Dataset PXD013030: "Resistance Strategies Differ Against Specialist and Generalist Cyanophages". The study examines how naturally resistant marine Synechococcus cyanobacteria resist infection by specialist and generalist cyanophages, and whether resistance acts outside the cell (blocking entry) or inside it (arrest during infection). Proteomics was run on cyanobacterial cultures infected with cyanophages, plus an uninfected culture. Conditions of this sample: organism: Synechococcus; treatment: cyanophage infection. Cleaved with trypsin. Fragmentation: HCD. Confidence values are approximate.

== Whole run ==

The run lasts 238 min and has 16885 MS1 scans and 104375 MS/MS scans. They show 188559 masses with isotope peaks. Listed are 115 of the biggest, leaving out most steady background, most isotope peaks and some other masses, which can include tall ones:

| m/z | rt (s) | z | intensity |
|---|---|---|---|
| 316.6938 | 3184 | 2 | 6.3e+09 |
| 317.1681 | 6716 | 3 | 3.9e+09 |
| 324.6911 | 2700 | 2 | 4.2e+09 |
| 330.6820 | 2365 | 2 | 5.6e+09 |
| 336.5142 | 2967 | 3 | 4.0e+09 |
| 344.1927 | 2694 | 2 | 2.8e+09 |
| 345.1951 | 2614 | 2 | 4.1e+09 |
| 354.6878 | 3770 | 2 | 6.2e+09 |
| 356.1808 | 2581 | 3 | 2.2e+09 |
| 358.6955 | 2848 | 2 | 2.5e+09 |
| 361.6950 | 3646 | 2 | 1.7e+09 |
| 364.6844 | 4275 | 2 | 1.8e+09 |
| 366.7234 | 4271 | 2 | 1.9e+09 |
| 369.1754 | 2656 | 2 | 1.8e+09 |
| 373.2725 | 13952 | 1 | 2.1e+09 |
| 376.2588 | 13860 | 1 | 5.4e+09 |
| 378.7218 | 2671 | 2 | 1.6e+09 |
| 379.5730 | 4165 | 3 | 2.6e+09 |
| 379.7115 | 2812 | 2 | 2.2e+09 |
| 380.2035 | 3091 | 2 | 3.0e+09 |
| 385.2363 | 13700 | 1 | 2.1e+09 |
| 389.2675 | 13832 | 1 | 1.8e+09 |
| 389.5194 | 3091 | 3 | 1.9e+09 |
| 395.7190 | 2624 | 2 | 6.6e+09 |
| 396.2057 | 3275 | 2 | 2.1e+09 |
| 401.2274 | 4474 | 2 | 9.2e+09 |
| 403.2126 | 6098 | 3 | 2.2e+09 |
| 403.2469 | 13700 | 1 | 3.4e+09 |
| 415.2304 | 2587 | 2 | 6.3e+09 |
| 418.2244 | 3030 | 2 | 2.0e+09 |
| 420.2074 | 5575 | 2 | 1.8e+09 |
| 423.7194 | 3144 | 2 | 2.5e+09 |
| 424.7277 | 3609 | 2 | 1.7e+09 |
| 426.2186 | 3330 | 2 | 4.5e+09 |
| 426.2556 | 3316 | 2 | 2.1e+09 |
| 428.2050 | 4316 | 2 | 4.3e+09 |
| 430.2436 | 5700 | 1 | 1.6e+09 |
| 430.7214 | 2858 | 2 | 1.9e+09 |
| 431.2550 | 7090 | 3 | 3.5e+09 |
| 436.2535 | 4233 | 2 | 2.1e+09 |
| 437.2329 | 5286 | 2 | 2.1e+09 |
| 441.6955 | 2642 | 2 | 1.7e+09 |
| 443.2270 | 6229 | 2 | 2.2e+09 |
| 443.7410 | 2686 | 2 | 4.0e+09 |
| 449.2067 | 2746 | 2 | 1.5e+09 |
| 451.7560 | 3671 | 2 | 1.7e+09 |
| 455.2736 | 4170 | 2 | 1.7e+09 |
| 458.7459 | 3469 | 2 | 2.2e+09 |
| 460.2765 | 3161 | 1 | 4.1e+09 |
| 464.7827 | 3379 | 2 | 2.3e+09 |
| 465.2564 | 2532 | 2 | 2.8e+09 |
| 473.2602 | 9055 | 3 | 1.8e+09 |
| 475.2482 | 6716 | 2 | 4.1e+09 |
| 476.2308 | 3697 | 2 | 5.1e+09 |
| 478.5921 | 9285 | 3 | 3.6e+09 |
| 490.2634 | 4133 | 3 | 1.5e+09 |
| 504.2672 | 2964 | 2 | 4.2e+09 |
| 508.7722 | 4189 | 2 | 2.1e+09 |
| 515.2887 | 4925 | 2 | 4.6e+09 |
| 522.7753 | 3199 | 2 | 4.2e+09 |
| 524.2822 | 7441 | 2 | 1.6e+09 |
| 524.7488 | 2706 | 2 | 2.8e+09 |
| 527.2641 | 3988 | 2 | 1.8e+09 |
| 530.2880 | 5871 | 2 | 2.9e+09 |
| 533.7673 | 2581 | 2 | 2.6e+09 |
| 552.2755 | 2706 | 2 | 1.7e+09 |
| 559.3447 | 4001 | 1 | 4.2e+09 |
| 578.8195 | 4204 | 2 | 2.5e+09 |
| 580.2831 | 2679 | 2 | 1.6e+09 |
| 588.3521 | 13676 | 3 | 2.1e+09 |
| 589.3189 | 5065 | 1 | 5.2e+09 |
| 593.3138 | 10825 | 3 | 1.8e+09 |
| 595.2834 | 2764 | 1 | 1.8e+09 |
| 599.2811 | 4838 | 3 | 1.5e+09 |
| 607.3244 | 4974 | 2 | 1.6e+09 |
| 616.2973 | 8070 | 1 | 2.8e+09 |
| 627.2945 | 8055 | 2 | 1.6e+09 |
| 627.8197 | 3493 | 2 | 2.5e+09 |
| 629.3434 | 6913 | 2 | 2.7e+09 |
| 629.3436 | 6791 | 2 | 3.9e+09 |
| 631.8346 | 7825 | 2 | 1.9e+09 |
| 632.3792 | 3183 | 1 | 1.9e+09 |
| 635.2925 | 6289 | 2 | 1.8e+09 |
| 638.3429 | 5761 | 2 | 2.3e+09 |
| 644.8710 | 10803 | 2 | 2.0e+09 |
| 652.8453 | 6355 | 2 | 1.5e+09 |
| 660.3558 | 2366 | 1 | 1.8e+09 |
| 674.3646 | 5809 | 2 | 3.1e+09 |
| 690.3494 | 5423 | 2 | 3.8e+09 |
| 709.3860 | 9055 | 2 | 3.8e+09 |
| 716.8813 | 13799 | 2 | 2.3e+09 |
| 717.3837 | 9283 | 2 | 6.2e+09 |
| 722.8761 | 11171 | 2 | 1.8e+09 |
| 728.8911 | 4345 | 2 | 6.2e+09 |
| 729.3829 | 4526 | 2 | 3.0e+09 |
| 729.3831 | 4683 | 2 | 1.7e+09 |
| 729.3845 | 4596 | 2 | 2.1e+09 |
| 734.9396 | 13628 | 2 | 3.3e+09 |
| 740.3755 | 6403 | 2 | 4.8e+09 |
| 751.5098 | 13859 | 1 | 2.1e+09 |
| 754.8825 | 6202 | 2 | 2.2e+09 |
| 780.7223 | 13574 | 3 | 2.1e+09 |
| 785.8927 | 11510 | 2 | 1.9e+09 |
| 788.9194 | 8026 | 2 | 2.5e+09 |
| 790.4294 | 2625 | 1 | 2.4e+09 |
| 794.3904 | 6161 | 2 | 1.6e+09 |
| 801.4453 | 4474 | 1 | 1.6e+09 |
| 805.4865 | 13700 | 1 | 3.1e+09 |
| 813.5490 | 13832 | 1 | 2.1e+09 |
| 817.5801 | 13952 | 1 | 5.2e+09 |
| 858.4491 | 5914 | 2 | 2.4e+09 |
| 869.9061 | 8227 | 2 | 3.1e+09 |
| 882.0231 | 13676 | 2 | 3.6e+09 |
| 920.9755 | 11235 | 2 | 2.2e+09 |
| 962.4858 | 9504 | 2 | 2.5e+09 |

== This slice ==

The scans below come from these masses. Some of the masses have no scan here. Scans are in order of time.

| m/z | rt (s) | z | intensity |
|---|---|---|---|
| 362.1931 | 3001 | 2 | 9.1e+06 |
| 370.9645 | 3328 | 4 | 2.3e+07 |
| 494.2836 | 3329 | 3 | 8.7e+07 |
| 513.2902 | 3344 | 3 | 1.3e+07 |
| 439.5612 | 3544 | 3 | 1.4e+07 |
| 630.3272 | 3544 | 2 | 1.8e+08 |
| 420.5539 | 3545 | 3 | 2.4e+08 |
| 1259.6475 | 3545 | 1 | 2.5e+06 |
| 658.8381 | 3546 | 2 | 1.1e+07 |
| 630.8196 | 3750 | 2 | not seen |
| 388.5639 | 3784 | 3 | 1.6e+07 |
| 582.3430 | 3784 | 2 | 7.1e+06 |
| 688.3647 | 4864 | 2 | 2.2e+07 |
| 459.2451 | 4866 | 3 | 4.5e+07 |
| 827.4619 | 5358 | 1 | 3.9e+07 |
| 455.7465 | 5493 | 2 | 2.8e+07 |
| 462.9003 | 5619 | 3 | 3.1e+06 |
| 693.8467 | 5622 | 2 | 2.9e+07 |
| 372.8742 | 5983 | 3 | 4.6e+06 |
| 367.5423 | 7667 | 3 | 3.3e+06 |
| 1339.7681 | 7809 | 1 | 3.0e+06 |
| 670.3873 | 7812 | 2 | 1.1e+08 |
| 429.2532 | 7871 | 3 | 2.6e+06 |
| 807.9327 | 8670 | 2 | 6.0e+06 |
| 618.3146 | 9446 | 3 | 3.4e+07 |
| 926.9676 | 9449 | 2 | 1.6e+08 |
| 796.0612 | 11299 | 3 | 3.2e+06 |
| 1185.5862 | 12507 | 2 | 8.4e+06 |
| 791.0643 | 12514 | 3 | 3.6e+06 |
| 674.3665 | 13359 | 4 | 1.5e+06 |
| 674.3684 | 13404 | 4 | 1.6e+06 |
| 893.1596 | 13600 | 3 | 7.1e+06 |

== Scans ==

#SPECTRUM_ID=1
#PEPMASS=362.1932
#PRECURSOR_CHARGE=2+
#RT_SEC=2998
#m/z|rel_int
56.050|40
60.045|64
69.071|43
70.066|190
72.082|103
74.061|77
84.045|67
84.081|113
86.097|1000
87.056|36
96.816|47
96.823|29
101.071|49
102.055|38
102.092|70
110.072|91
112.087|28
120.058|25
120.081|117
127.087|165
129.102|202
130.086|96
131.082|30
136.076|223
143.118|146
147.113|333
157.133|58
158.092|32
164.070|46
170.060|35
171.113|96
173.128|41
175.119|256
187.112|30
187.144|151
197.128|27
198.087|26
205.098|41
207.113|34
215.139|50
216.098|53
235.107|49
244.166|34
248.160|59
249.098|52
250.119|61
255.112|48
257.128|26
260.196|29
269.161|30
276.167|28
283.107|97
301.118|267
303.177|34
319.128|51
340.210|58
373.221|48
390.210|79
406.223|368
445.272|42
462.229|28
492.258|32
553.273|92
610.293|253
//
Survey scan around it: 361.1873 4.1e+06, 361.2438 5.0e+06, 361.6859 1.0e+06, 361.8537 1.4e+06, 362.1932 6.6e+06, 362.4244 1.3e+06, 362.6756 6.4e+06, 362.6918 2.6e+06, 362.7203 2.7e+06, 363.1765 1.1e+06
Peak labels:
175.119: y1 +R
303.177: y3 +GA
390.210: y4 +S
553.273: y5 +Y
610.293: y6 +G
171.113: b2 +IG
158.092: y1-NH3
143.118: a2
198.087: internal-SGA-H2O
216.098: internal-SGA
60.045: immonium S
86.097: immonium L/I
112.087: immonium R-NH3
136.076: immonium Y
Ranking:
* IGYSGAR, 0.98

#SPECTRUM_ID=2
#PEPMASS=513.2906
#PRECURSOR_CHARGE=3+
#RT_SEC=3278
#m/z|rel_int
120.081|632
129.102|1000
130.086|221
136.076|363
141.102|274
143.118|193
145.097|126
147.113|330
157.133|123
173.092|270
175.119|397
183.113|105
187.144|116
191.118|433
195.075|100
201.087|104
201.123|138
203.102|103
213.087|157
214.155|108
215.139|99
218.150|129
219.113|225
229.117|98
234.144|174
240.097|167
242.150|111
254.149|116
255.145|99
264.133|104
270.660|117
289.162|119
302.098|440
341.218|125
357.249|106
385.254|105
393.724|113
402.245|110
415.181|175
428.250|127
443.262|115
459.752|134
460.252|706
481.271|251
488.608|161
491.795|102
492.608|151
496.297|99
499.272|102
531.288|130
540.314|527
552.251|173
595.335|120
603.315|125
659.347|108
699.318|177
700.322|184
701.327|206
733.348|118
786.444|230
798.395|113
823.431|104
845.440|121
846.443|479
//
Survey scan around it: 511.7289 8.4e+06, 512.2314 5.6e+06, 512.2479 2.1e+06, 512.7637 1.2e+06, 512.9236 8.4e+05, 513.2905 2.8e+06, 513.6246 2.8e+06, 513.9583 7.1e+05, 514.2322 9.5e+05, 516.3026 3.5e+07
Peak labels:
147.113: y1 +K
218.150: y2 +A
443.262: y4 +PQ
540.314: y5 +P
270.660: y5²⁺
798.395: y7 +EE
499.272: y9²⁺ +KA
428.250: b3 +KE(cam)I
129.102: y1-H2O
130.086: y1-NH3
201.123: y2-NH3
Ranking:
* KE(cam)ILKAEEPPQAK, 0.20
* (cam)-KEILKAEEPPQAK, 0.10
* K(cam)EILKAEEPPQAK, 0.10
* something else, 0.60
These differ only in where the modification sits.

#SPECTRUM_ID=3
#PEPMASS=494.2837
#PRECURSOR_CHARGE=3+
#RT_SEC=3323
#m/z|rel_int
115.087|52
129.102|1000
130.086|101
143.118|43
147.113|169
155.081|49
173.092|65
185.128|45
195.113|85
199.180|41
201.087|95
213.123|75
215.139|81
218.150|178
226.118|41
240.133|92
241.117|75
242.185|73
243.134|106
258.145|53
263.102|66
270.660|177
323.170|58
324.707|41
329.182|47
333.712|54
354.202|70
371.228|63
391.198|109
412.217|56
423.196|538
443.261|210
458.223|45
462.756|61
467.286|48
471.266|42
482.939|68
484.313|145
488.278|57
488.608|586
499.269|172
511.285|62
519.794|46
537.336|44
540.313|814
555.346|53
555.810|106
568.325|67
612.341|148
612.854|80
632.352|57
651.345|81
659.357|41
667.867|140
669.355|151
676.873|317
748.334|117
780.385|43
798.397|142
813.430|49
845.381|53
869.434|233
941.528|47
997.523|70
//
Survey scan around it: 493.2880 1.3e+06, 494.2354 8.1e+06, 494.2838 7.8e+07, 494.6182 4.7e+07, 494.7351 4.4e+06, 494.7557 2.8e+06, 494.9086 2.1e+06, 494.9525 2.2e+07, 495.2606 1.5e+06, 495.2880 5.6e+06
Peak labels:
147.113: y1 +K
218.150: y2 +A
443.261: y4 +PQ
540.313: y5 +P
270.660: y5²⁺
669.355: y6 +E
798.397: y7 +E
869.434: y8 +A
997.523: y9 +K
499.269: y9²⁺
555.810: y10²⁺ +L
676.873: y12²⁺ +EI
258.145: b2 +KE
371.228: b3 +I
484.313: b4 +L
941.528: b8
471.266: b8²⁺
519.794: b9²⁺ +P
568.325: b10²⁺ +P
632.352: b11²⁺ +Q
667.867: b12²⁺ +A
129.102: y1-H2O
130.086: y1-NH3
329.182: y3-NH3
651.345: y6-H2O
780.385: y7-H2O
240.133: b2-H2O
241.117: b2-NH3
354.202: b3-NH3
467.286: b4-NH3
333.712: b6-NH3²⁺
462.756: b8-NH3²⁺
511.285: b9-NH3²⁺
659.357: b12-NH3²⁺
488.278: precursor-H2O³⁺
488.608: precursor-NH3³⁺
173.092: internal-AE-CO
195.113: internal-PP
201.087: internal-AE
215.139: internal-EI-CO
226.118: internal-PQ
242.185: internal-LK
243.134: internal-EI
323.170: internal-PPQ
458.223: internal-KAEE
Ranking:
* KEILKAEEPPQAK, 0.99

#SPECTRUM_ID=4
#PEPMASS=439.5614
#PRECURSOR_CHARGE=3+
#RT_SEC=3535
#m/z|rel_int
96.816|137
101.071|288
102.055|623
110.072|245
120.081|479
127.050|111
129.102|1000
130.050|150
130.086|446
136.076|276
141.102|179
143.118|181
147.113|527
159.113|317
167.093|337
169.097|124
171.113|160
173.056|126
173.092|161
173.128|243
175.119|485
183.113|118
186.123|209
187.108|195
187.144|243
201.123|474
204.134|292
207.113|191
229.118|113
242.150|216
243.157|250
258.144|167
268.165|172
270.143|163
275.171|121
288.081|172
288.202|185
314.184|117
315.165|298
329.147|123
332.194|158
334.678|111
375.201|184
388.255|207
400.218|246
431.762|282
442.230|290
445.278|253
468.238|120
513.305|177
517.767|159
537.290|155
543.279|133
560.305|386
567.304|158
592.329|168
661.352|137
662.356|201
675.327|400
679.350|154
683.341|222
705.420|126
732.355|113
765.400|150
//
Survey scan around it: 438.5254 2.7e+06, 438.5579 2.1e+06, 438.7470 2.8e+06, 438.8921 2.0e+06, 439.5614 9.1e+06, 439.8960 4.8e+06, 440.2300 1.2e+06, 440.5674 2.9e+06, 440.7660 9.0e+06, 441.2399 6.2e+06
Peak labels:
147.113: y1 +K
275.171: y2 +Q
388.255: y3 +L
560.305: y5 +GD
675.327: y6 +D
400.218: b3 +(cam)-VKD
513.305: b4 +L
130.086: y1-NH3
258.144: y2-NH3
543.279: y5-NH3
268.165: b2-NH3
129.102: a1
288.081: internal-DGD
101.071: immonium Q
102.055: immonium E
Ranking:
* (cam)-VKDLEDGDLQK, 0.65
* VK(cam)DLEDGDLQK, 0.10
* something else, 0.25
These differ only in where the modification sits.

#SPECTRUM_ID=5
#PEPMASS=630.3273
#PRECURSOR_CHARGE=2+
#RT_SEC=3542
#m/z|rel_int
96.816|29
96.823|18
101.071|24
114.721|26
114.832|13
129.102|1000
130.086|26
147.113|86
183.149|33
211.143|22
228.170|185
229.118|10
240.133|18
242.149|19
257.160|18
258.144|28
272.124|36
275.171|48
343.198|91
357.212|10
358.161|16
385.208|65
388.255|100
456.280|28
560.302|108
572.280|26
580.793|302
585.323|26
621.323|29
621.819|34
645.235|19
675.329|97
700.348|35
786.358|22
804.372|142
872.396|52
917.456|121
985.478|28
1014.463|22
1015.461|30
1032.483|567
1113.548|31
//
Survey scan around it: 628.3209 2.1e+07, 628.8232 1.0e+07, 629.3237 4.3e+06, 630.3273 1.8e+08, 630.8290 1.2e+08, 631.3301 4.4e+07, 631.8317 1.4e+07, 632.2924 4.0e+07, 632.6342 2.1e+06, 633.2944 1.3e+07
Peak labels:
147.113: y1 +K
275.171: y2 +Q
388.255: y3 +L
560.302: y5 +GD
675.329: y6 +D
804.372: y7 +E
917.456: y8 +L
1032.483: y9 +D
580.793: y10²⁺ +K
228.170: b2 +VK
343.198: b3 +D
456.280: b4 +L
585.323: b5 +E
700.348: b6 +D
872.396: b8 +GD
985.478: b9 +L
1113.548: b10 +Q
129.102: y1-H2O
130.086: y1-NH3
257.160: y2-H2O
258.144: y2-NH3
786.358: y7-H2O
1014.463: y9-H2O
1015.461: y9-NH3
572.280: y10-NH3²⁺
211.143: b2-NH3
621.323: precursor-H2O²⁺
621.819: precursor-NH3²⁺
229.118: internal-DL
242.149: internal-LQ
357.212: internal-KDL
358.161: internal-DLE
101.071: immonium Q
Ranking:
* VKDLEDGDLQK, 0.99

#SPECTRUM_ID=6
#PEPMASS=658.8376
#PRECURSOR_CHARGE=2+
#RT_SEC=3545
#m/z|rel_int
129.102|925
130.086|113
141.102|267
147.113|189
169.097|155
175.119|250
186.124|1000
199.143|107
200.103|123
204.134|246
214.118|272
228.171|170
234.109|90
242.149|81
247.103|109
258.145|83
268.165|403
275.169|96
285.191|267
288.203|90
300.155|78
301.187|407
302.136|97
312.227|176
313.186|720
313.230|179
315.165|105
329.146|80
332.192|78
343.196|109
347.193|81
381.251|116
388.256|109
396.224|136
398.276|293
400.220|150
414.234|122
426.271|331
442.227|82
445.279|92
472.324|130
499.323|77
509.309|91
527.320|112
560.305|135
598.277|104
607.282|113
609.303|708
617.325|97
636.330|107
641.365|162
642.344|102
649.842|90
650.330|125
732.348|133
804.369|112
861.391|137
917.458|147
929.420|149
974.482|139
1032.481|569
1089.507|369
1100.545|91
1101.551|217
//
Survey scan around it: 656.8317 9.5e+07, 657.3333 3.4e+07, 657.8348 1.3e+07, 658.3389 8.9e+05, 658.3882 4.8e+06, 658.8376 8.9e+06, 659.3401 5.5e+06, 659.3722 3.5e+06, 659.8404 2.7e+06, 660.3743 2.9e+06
Against scan 5, this peptide measures about 57.02 Da heavier. Recurring here: scan 5's y1, y2, y3, y5, y7, y8 and y9. Shifted by that mass, divided by the ion's charge: that scan's b2 to 285.191, b3 to 400.220, b5 to 642.344, b8 to 929.420, y10²⁺ to 609.303.
Peak labels:
147.113: y1 +K
275.169: y2 +Q
388.256: y3 +L
560.305: y5 +GD
804.369: y7 +ED
917.458: y8 +L
1032.481: y9 +D
609.303: y10²⁺ +K(cam)
285.191: b2 +VK(cam)
400.220: b3 +D
642.344: b5 +LE
929.420: b8 +DGD
129.102: y1-H2O
130.086: y1-NH3
258.145: y2-NH3
268.165: b2-NH3
649.842: precursor-H2O²⁺
650.330: precursor-NH3²⁺
414.234: internal-K(cam)DL
Ranking:
* VK(cam)DLEDGDLQK, 0.55
* VKDLEDGD(cam)LQK, 0.05
* VKD(cam)LEDGDLQK, 0.05
* something else, 0.35
These differ only in where the modification sits.

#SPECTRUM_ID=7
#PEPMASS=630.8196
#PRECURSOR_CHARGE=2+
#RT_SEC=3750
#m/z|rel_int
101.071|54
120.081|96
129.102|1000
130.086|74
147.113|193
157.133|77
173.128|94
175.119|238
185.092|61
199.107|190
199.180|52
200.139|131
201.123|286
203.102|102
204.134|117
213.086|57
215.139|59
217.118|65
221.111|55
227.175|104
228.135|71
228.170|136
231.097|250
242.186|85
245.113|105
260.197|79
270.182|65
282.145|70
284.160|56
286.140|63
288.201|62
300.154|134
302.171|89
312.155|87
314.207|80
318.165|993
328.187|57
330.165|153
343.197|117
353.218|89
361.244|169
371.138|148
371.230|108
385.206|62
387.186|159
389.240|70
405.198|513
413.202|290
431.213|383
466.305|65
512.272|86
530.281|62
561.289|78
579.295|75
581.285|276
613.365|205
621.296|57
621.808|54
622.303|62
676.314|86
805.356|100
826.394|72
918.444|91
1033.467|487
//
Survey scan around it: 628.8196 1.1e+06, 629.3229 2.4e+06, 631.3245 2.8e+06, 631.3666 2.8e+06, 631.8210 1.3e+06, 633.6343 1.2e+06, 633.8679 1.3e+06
Compared with scan 5, this peptide measures about 0.98 Da heavier. Shared peaks include that scan's b2, b3 and y1. Moved by the same mass: that scan's y3 to 389.240, y5 to 561.289, y6 to 676.314, y7 to 805.356, y8 to 918.444.
Peak labels:
147.113: y1 +K
389.240: y3 +LQ(deam)
561.289: y5 +GD
676.314: y6 +D
805.356: y7 +E
918.444: y8 +L
1033.467: y9 +D
581.285: y10²⁺ +K
228.170: b2 +VK
343.197: b3 +D
129.102: y1-H2O
130.086: y1-NH3
371.230: y3-H2O
284.160: b5-H2O²⁺
621.808: precursor-H2O²⁺
622.303: precursor-NH3²⁺
Ranking:
* VKDLEDGDLQ(deam)K, 0.90
* VKDLEDGDQ(deam)LK, 0.05
These differ by one swap of neighbours.

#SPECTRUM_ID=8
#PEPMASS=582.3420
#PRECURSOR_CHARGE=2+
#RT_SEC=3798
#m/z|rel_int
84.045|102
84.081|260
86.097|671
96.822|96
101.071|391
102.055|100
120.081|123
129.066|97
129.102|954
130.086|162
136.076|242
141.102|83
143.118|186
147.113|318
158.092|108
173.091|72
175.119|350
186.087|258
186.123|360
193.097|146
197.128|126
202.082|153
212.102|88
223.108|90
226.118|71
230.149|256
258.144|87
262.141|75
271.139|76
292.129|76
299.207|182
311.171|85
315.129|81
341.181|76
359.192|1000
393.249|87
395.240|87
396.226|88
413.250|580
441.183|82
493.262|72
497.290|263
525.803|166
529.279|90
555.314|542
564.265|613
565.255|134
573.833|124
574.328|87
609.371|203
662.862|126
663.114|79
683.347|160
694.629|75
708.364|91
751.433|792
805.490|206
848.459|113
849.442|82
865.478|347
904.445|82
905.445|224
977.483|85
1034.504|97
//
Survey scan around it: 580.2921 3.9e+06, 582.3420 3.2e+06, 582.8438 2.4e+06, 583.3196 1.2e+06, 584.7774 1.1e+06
Peak labels:
147.113: y1 +K
262.141: y2 +D
359.192: y3 +P
555.314: y5 +PV
751.433: y7 +PV
865.478: y8 +N
497.290: y9²⁺ +K
525.803: y10²⁺ +G
299.207: b3 +IGK
413.250: b4 +N
609.371: b6 +PV
805.490: b8 +PV
129.102: y1-H2O
130.086: y1-NH3
341.181: y3-H2O
848.459: y8-NH3
395.240: b4-H2O
396.226: b4-NH3
143.118: a2
573.833: precursor-NH3²⁺
186.123: internal-GK
197.128: internal-PV
212.102: internal-NP
311.171: internal-NPV
393.249: internal-PVPV
84.081: immonium K-NH3
86.097: immonium L/I
Ranking:
* IGKNPVPVPDK, 0.99

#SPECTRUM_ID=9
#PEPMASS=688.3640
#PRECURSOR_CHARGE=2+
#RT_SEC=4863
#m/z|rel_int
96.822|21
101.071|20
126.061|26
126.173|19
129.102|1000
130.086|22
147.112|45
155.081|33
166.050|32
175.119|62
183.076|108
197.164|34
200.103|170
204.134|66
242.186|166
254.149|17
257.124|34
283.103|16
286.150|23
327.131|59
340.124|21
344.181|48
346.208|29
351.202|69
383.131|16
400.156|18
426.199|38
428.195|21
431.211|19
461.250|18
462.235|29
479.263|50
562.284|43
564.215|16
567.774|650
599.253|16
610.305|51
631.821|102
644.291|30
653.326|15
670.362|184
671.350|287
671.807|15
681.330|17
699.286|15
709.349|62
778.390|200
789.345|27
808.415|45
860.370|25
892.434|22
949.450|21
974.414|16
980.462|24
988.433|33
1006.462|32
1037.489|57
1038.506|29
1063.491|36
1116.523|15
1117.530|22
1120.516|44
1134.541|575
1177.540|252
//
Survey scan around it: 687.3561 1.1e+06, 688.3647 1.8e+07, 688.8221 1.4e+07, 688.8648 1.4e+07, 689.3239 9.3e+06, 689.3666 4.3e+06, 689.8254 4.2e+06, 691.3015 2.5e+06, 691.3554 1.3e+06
Peak labels:
147.112: y1 +K
346.208: y3 +AQ
562.284: y5 +SE
709.349: y6 +F
808.415: y7 +V
980.462: y9 +GD
1037.489: y10 +G
1134.541: y11 +P
567.774: y11²⁺
631.821: y12²⁺ +K
242.186: b2 +IK
129.102: y1-H2O
130.086: y1-NH3
1116.523: y11-H2O
327.131: internal-PGGD
426.199: internal-PGGDV
101.071: immonium Q
Ranking:
* IKPGGDVFSEAQK, 0.99
Probable second peptide in the scan: AQGGGGGNPAMQFGK, 2+, precursor 688.82. Ions: b2 200.103, y2 204.134, b3 257.124, y3 351.202, y4 479.263, b8 599.253, y5 610.305, y7 778.390, y8 892.434, y9 949.450, y11 1063.491, y12 1120.516, y13 1177.540

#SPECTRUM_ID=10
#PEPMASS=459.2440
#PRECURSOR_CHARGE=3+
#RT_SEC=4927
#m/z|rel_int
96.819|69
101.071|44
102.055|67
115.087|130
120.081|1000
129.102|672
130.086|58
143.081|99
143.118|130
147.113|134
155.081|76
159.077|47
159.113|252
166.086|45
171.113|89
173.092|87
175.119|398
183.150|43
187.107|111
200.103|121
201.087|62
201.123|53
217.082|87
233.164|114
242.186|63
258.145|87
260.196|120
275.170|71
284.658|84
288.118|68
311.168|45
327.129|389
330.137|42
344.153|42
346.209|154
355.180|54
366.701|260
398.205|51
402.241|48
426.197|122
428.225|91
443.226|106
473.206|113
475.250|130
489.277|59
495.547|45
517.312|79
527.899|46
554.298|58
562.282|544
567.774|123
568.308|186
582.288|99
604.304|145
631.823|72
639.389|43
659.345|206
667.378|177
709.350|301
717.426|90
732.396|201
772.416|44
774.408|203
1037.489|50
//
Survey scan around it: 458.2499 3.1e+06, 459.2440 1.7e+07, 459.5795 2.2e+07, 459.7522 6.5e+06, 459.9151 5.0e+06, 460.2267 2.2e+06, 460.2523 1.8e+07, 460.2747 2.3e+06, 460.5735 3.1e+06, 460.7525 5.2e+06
Same neutral mass as scan 9, in a different charge state. Shared peaks include scan 9's b2, y1, y3, y5, y6, y10, y11²⁺ and y12²⁺.
Peak labels:
147.113: y1 +K
275.170: y2 +Q
346.209: y3 +A
475.250: y4 +E
562.282: y5 +S
709.350: y6 +F
355.180: y6²⁺
1037.489: y10
567.774: y11²⁺ +P
631.823: y12²⁺ +K
242.186: b2 +IK
568.308: b6
284.658: b6²⁺
667.378: b7 +V
129.102: y1-H2O
130.086: y1-NH3
258.145: y2-NH3
288.118: internal-SEA
327.129: internal-PGGD
426.197: internal-PGGDV
101.071: immonium Q
102.055: immonium E
120.081: immonium F
Ranking:
* IKPGGDVFSEAQK, 0.99

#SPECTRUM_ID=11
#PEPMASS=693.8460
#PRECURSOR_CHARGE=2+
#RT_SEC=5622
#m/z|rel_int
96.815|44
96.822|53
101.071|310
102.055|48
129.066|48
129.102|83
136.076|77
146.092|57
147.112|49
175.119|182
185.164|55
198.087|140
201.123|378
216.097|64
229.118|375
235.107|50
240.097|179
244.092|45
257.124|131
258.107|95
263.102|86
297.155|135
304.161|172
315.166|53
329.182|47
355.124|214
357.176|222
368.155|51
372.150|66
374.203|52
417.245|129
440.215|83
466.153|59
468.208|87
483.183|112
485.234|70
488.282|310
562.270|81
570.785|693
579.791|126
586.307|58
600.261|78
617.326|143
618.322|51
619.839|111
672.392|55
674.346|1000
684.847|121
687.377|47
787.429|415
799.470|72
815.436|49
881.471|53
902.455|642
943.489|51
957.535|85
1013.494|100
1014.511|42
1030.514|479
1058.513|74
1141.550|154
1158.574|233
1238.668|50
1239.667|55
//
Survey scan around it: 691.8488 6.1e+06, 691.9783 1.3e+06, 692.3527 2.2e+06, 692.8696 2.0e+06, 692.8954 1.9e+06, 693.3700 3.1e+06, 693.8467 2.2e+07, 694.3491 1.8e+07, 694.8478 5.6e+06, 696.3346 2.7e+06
Peak labels:
175.119: y1 +R
304.161: y2 +E
417.245: y3 +I
488.282: y4 +A
617.326: y5 +E
674.346: y6 +G
787.429: y7 +L
902.455: y8 +D
1030.514: y9 +Q
1158.574: y10 +Q
579.791: y10²⁺
229.118: b2 +VE
357.176: b3 +Q
485.234: b4 +Q
600.261: b5 +D
1013.494: y9-NH3
1141.550: y10-NH3
570.785: y10-H2O²⁺
468.208: b4-NH3
201.123: a2
329.182: a3
684.847: precursor-H2O²⁺
216.097: internal-QD-CO
240.097: internal-EQ-H2O
244.092: internal-QD
257.124: internal-QQ
258.107: internal-EQ
372.150: internal-QQD
101.071: immonium Q
102.055: immonium E
Ranking:
* VEQQDLGEAIER, 0.99

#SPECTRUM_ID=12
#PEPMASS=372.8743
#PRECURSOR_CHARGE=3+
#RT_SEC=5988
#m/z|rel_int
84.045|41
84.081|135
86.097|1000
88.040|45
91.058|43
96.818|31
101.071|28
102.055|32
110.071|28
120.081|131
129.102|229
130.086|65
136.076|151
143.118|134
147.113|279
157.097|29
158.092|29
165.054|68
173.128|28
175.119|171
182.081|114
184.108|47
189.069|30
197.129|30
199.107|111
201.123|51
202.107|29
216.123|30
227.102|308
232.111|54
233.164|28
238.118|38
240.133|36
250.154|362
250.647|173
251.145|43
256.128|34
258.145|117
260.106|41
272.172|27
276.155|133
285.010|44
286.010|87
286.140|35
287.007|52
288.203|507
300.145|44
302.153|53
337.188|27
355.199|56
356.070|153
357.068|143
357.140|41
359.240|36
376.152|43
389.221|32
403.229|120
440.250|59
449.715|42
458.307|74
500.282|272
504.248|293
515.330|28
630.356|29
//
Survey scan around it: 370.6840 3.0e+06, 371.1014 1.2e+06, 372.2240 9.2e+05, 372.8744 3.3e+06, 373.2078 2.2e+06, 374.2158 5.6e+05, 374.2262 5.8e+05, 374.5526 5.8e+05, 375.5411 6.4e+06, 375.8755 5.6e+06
Peak labels:
175.119: y1 +R
288.203: y2 +L
403.229: y3 +D
500.282: y4 +P
250.647: y4²⁺
389.221: b3 +KIM(ox)
504.248: b4 +D
158.092: y1-NH3
440.250: b4-CH4SO
376.152: internal-IM(ox)D
84.081: immonium K-NH3
86.097: immonium L/I
88.040: immonium D
Ranking:
* KIM(ox)DLPDLR, 0.99

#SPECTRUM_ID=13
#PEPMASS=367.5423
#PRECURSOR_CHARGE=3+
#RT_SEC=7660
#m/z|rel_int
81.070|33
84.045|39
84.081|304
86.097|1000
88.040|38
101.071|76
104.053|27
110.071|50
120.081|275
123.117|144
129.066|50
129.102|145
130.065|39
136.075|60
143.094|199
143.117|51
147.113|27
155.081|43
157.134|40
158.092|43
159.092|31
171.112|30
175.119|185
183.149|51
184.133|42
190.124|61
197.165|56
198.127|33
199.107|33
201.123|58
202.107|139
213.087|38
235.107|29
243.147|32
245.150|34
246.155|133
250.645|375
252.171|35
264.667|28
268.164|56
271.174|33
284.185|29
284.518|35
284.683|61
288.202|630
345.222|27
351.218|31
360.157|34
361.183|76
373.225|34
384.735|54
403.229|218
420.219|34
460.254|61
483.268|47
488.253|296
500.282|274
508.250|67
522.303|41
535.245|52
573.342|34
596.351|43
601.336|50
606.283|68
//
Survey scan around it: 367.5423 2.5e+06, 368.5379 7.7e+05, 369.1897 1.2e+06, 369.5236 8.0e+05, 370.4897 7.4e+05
Against scan 12, the neutral mass is about 16.00 Da lighter. The peaks in common include that scan's y1, y2, y3, y4 and y4²⁺. Moved by the same mass: scan 12's b3 to 373.225, b4 to 488.253.
Peak labels:
175.119: y1 +R
288.202: y2 +L
403.229: y3 +D
500.282: y4 +P
250.645: y4²⁺
373.225: b3 +KIM
488.253: b4 +D
601.336: b5 +L
158.092: y1-NH3
271.174: y2-NH3
573.342: a5
213.087: internal-PD
360.157: internal-IMD
84.081: immonium K-NH3
86.097: immonium L/I
88.040: immonium D
104.053: immonium M
Ranking:
* KIMDLPDLR, 0.99

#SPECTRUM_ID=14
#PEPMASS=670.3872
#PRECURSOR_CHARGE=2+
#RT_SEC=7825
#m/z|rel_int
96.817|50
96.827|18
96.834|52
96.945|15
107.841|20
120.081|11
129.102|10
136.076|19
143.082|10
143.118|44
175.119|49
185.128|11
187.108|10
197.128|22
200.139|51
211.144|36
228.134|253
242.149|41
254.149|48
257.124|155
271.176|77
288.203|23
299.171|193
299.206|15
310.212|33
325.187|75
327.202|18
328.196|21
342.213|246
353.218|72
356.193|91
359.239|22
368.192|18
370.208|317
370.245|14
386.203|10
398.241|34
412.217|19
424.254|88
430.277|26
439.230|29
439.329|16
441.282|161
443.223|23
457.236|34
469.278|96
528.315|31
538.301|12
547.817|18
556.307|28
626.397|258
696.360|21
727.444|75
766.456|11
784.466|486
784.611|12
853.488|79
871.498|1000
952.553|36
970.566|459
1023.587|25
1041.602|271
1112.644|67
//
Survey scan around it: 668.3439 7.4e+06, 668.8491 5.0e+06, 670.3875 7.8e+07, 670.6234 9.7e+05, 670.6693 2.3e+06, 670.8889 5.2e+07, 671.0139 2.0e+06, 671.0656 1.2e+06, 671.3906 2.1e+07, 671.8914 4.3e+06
Peak labels:
175.119: y1 +R
288.203: y2 +L
359.239: y3 +A
430.277: y4 +A
626.397: y6 +PV
727.444: y7 +T
784.466: y8 +G
871.498: y9 +S
970.566: y10 +V
1041.602: y11 +A
1112.644: y12 +A
228.134: b3 +GGI
299.171: b4 +A
370.208: b5 +A
469.278: b6 +V
556.307: b7 +S
271.176: y2-NH3
342.213: y3-NH3
766.456: y8-H2O
853.488: y9-H2O
952.553: y10-H2O
1023.587: y11-H2O
547.817: y12-H2O²⁺
538.301: b7-H2O
696.360: b9-H2O
200.139: a3
441.282: a6
528.315: a7
143.082: internal-AA
185.128: internal-IA
187.108: internal-VS
197.128: internal-PV
242.149: internal-GIA
Ranking:
* GGIAAVSGTPVAALR, 0.99

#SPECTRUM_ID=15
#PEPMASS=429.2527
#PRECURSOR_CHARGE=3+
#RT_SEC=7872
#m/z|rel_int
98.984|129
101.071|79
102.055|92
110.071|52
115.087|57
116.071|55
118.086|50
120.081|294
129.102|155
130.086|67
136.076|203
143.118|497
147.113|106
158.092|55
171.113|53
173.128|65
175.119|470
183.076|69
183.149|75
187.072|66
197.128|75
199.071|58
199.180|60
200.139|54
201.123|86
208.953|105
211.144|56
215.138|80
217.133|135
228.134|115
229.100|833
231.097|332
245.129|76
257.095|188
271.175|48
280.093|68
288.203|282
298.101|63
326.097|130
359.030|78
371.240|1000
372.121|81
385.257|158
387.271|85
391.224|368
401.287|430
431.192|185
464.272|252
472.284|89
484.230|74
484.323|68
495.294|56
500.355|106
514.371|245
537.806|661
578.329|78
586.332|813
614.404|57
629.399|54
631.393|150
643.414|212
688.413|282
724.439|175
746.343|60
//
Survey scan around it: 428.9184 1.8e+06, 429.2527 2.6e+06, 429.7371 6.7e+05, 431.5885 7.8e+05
Peak labels: no assignments
Ranking: unassigned

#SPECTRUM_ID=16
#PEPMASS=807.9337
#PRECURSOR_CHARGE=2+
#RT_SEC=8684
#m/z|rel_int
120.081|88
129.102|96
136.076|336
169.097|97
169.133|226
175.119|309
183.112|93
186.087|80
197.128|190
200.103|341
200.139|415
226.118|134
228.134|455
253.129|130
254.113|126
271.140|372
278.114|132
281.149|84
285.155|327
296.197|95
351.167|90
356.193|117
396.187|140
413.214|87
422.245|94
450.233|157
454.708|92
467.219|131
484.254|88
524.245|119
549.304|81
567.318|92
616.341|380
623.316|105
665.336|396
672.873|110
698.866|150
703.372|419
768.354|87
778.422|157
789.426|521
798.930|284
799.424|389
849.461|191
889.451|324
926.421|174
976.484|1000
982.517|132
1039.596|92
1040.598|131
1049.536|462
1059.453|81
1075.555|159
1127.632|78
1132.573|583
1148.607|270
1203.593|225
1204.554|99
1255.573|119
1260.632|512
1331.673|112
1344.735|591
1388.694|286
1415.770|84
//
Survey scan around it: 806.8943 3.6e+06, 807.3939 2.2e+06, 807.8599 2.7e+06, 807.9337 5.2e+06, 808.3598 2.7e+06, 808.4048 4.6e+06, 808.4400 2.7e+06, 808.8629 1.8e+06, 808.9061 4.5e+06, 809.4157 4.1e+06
Peak labels:
175.119: y1 +R
665.336: y6
778.422: y7 +I
849.461: y8 +A
1049.536: y10 +AE
1148.607: y11 +V
1344.735: y13 +PV
672.873: y13²⁺
1415.770: y14 +A
200.103: b2 +QA
271.140: b3 +A
253.129: b3-H2O
254.113: b3-NH3
351.167: b4-NH3
450.233: b5-NH3
549.304: b6-NH3
798.930: precursor-H2O²⁺
799.424: precursor-NH3²⁺
278.114: internal-GYG
296.197: internal-PVV
567.318: internal-PVVAEA
136.076: immonium Y
Ranking:
* QAAPVVAEAIGYGNVR, 0.99
Probable second peptide in the scan: NLGAGAGVSWSPSSGLR, 2+, precursor 808.41. Ions: b2 228.134, b3 285.155, b4 356.193, b5 413.214, b6 484.254, y6 616.341, y7 703.372, y8 889.451, y9 976.484, y10 1075.555, y11 1132.573, y13 1260.632, y14 1331.673, y15 1388.694

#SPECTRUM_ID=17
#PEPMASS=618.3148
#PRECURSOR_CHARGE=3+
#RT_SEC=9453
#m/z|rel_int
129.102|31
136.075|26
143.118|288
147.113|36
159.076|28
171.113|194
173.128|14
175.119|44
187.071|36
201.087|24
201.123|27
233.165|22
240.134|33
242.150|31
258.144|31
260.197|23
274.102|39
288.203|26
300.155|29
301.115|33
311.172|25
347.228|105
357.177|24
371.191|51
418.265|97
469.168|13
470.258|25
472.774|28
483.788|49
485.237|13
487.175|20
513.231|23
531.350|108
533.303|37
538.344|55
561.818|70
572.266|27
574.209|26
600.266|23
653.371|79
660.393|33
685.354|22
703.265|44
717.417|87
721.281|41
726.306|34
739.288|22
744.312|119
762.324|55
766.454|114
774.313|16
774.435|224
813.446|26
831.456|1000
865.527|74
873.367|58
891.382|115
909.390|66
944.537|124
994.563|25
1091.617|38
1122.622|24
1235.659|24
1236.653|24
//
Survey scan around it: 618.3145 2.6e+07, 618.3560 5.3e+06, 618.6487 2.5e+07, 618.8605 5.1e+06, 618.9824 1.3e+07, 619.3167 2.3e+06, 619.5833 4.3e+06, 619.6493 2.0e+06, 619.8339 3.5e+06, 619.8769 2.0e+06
Peak labels:
147.113: y1 +K
260.197: y2 +L
347.228: y3 +S
418.265: y4 +A
531.350: y5 +L
660.393: y6 +E
717.417: y7 +G
774.435: y8 +G
831.456: y9 +G
944.537: y10 +I
472.774: y10²⁺
1091.617: y11 +F
1235.659: y13 +GS
171.113: b2 +AV
258.144: b3 +S
762.324: b9
909.390: b10 +F
129.102: y1-H2O
201.123: y4-NH3²⁺
813.446: y9-H2O
240.134: b3-H2O
311.172: b4-H2O
513.231: b6-H2O
600.266: b7-H2O
744.312: b9-H2O
891.382: b10-H2O
143.118: a2
159.076: internal-SA
187.071: internal-AD
274.102: internal-SAD
300.155: internal-GEL
301.115: internal-GGGE
357.177: internal-GGEL
371.191: internal-GELA
1236.653: y13 M+1
Ranking:
* AVSADSSGSFIGGGELASLK, 0.99

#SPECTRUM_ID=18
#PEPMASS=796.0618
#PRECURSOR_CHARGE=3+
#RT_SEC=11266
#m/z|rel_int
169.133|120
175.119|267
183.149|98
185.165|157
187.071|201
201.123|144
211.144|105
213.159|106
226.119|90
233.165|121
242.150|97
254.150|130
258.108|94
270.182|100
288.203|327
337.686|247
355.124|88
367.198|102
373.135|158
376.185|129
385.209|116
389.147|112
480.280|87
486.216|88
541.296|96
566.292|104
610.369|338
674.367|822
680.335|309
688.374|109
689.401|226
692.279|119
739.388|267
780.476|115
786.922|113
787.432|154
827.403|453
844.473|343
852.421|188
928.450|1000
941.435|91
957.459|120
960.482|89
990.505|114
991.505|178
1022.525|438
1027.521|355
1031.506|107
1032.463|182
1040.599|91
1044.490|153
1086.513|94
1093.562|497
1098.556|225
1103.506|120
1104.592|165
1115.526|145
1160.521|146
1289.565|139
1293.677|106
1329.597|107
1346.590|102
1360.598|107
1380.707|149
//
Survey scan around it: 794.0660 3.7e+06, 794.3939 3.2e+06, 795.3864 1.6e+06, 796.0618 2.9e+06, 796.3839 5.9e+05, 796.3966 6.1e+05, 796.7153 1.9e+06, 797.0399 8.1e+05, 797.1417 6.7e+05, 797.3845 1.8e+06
Peak labels:
175.119: y1 +R
288.203: y2 +L
674.367: y6
337.686: y6²⁺
844.473: y8 +GI
1040.599: y10 +PV
692.279: b7
1289.565: b13
1346.590: b14 +G
610.369: y6-CH4SO
780.476: y8-CH4SO
254.150: internal-GPV
270.182: internal-VGI
Ranking:
* LGDDGSFPQLDGSGPVGIPM(ox)AALR, 0.90

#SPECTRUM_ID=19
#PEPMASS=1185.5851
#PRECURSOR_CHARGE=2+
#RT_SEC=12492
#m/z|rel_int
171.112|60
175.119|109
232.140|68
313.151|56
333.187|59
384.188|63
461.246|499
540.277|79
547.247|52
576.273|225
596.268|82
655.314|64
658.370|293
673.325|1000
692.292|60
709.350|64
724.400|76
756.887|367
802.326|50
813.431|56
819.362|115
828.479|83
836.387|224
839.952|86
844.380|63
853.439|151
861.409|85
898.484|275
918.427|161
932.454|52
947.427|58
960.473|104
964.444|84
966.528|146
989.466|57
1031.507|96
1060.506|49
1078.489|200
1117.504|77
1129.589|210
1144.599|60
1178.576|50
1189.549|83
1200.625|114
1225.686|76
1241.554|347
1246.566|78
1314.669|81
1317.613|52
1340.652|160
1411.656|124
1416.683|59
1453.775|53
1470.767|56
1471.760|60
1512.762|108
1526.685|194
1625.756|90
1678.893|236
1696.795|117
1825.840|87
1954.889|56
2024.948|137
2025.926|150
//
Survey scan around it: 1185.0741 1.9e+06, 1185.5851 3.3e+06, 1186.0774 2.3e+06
Relative to scan 18, this peptide measures about 16.01 Da lighter. The peaks in common include scan 18's b7 and y1. Moved by the same mass: that scan's y6 to 658.370, y8 to 828.479.
Peak labels:
175.119: y1 +R
658.370: y6
828.479: y8 +GI
1225.686: y13
1453.775: y15 +LD
1678.893: y17 +PQ
839.952: y17²⁺
171.112: b2 +LG
692.292: b7
Ranking:
* LGDDGSFPQLDGSGPVGIPMAALR, 0.90

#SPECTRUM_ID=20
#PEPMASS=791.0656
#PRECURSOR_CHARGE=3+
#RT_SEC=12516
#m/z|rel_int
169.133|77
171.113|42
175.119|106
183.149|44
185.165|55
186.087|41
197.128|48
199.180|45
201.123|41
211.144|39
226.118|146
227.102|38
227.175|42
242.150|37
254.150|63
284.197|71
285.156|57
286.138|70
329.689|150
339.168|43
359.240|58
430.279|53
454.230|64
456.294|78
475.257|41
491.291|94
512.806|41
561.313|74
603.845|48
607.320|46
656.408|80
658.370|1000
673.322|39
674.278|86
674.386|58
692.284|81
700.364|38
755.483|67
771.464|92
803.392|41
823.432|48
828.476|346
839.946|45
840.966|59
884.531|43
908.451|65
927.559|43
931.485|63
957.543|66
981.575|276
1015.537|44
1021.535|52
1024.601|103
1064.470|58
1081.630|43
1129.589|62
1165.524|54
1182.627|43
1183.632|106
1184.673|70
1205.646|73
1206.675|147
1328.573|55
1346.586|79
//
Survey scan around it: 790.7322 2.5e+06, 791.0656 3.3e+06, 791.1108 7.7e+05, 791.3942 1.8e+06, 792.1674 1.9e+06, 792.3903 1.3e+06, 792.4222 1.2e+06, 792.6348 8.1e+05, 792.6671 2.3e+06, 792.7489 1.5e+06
Peak labels:
175.119: y1 +R
359.240: y3 +AL
430.279: y4 +A
561.313: y5 +M
658.370: y6 +P
329.689: y6²⁺
771.464: y7 +I
828.476: y8 +G
927.559: y9 +V
1024.601: y10 +P
512.806: y10²⁺
1081.630: y11 +G
839.946: y17²⁺
171.113: b2 +LG
286.138: b3 +D
692.284: b7
1346.586: b14
674.278: b7-H2O
1328.573: b14-H2O
169.133: internal-PV-CO
183.149: internal-IP-CO
197.128: internal-PV
211.144: internal-IP
226.118: internal-PQ
242.150: internal-QL
254.150: internal-GPV
454.230: internal-PQLD
Ranking:
* LGDDGSFPQLDGSGPVGIPMAALR isolated at M+1, 0.99

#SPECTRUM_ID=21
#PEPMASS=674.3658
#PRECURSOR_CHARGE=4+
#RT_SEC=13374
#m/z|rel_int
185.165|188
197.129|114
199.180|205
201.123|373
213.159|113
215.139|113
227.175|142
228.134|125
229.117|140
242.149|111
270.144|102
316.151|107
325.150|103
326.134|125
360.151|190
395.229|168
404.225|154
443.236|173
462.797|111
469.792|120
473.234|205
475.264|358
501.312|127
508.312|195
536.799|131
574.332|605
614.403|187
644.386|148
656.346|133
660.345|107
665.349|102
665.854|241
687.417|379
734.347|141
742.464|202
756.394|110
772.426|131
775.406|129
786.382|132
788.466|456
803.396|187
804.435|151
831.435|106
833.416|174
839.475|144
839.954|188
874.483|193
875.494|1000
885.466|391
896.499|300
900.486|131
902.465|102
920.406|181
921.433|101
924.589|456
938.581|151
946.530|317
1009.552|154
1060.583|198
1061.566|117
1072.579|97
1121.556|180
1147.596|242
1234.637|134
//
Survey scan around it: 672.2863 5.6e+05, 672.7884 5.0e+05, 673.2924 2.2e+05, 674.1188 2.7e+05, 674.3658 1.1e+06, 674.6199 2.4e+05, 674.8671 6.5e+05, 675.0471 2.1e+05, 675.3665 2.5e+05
Peak labels:
885.466: y8
443.236: y8²⁺
804.435: y14²⁺
839.954: y15²⁺ +A
896.499: y16²⁺ +I
803.396: b7
902.465: b8 +V
831.435: y15-NH3²⁺
786.382: b7-NH3
Ranking:
* VM(ox)NLSELVIALRPEVQPGDELNLK isolated at M+1, 0.60
* something else, 0.40

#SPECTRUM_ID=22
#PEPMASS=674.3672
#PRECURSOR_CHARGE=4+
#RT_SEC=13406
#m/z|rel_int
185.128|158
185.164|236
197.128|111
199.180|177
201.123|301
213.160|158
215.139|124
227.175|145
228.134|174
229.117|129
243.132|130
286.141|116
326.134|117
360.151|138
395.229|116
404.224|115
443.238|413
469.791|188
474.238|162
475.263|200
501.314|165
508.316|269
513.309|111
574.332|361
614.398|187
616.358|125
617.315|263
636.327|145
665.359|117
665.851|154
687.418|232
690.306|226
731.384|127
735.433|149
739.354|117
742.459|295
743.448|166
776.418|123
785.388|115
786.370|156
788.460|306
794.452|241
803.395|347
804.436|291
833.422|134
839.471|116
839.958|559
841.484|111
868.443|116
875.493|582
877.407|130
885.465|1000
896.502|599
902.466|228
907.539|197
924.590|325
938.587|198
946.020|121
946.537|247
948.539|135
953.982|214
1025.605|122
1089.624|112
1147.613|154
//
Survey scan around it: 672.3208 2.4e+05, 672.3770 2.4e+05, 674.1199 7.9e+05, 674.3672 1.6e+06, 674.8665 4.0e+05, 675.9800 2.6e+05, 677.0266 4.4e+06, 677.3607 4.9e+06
Peak labels:
616.358: y5
731.384: y6 +D
885.465: y8 +PG
443.238: y8²⁺
804.436: y14²⁺
839.958: y15²⁺ +A
896.502: y16²⁺ +I
946.020: y17²⁺ +V
474.238: b4
690.306: b6 +SE
803.395: b7 +L
902.466: b8 +V
868.443: y8-NH3
785.388: b7-H2O
786.370: b7-NH3
Ranking:
* VM(ox)NLSELVIALRPEVQPGDELNLK isolated at M+1, 0.90

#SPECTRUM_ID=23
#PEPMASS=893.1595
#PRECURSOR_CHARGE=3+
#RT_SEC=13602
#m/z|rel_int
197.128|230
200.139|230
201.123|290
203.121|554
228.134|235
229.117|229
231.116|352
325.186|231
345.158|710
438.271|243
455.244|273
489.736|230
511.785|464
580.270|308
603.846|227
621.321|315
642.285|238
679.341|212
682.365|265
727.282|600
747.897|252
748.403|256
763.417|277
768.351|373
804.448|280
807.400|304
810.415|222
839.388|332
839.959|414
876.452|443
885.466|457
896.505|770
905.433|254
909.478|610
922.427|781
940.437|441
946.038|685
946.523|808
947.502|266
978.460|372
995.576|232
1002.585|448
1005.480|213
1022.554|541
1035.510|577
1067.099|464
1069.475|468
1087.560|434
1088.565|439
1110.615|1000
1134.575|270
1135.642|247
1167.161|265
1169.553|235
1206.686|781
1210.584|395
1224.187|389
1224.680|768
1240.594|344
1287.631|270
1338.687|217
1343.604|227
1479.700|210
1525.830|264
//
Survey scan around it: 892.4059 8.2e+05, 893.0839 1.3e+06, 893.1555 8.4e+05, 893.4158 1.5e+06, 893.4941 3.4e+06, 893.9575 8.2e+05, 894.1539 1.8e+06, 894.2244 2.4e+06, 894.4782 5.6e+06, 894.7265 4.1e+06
Peak labels:
885.466: y8
621.321: y11²⁺ +EVQ
1338.687: y12 +P
747.897: y13²⁺ +R
804.448: y14²⁺ +L
839.959: y15²⁺ +A
896.505: y16²⁺ +I
946.038: y17²⁺ +V
1002.585: y18²⁺ +L
1067.099: y19²⁺ +E
1110.615: y20²⁺ +S
1167.161: y21²⁺ +L
1224.187: y22²⁺ +N
231.116: b2 +VM
345.158: b3 +N
1022.554: b19-H2O²⁺
1087.560: b20-NH3²⁺
203.121: a2
325.186: internal-VQP
748.403: y13²⁺ M+1
1224.680: y22²⁺ M+1
Ranking:
* VMNLSELVIALRPEVQPGDELNLK, 0.99

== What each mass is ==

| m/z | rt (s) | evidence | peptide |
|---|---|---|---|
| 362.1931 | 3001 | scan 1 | IGYSGAR |
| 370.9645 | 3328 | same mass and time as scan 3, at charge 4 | KEILKAEEPPQAK |
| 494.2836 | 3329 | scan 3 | KEILKAEEPPQAK |
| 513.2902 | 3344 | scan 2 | KE(cam)ILKAEEPPQAK (only a guess) |
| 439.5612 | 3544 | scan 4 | (cam)-VKDLEDGDLQK (uncertain) |
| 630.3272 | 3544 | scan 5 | VKDLEDGDLQK |
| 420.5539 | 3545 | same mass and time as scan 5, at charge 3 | VKDLEDGDLQK |
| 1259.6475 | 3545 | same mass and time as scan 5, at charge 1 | VKDLEDGDLQK |
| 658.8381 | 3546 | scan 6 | VK(cam)DLEDGDLQK (uncertain) |
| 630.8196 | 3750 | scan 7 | VKDLEDGDLQ(deam)K |
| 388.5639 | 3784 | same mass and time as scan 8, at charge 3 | IGKNPVPVPDK |
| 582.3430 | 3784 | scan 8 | IGKNPVPVPDK |
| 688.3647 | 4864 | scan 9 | IKPGGDVFSEAQK |
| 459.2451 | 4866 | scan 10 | IKPGGDVFSEAQK |
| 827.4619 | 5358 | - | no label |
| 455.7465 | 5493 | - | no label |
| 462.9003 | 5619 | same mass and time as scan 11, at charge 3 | VEQQDLGEAIER |
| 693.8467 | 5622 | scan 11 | VEQQDLGEAIER |
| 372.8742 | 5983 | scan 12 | KIM(ox)DLPDLR |
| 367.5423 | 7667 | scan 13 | KIMDLPDLR |
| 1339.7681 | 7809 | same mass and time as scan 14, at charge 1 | GGIAAVSGTPVAALR |
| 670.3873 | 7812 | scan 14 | GGIAAVSGTPVAALR |
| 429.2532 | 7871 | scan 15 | no label |
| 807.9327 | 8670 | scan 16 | QAAPVVAEAIGYGNVR |
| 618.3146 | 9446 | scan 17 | AVSADSSGSFIGGGELASLK |
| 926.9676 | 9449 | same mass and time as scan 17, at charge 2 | AVSADSSGSFIGGGELASLK |
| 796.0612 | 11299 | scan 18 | LGDDGSFPQLDGSGPVGIPM(ox)AALR |
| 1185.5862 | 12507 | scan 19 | LGDDGSFPQLDGSGPVGIPMAALR |
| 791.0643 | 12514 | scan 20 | LGDDGSFPQLDGSGPVGIPMAALR isolated at M+1 |
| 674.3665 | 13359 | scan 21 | VM(ox)NLSELVIALRPEVQPGDELNLK isolated at M+1 (uncertain) |
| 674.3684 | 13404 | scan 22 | VM(ox)NLSELVIALRPEVQPGDELNLK isolated at M+1 |
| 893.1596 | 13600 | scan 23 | VMNLSELVIALRPEVQPGDELNLK |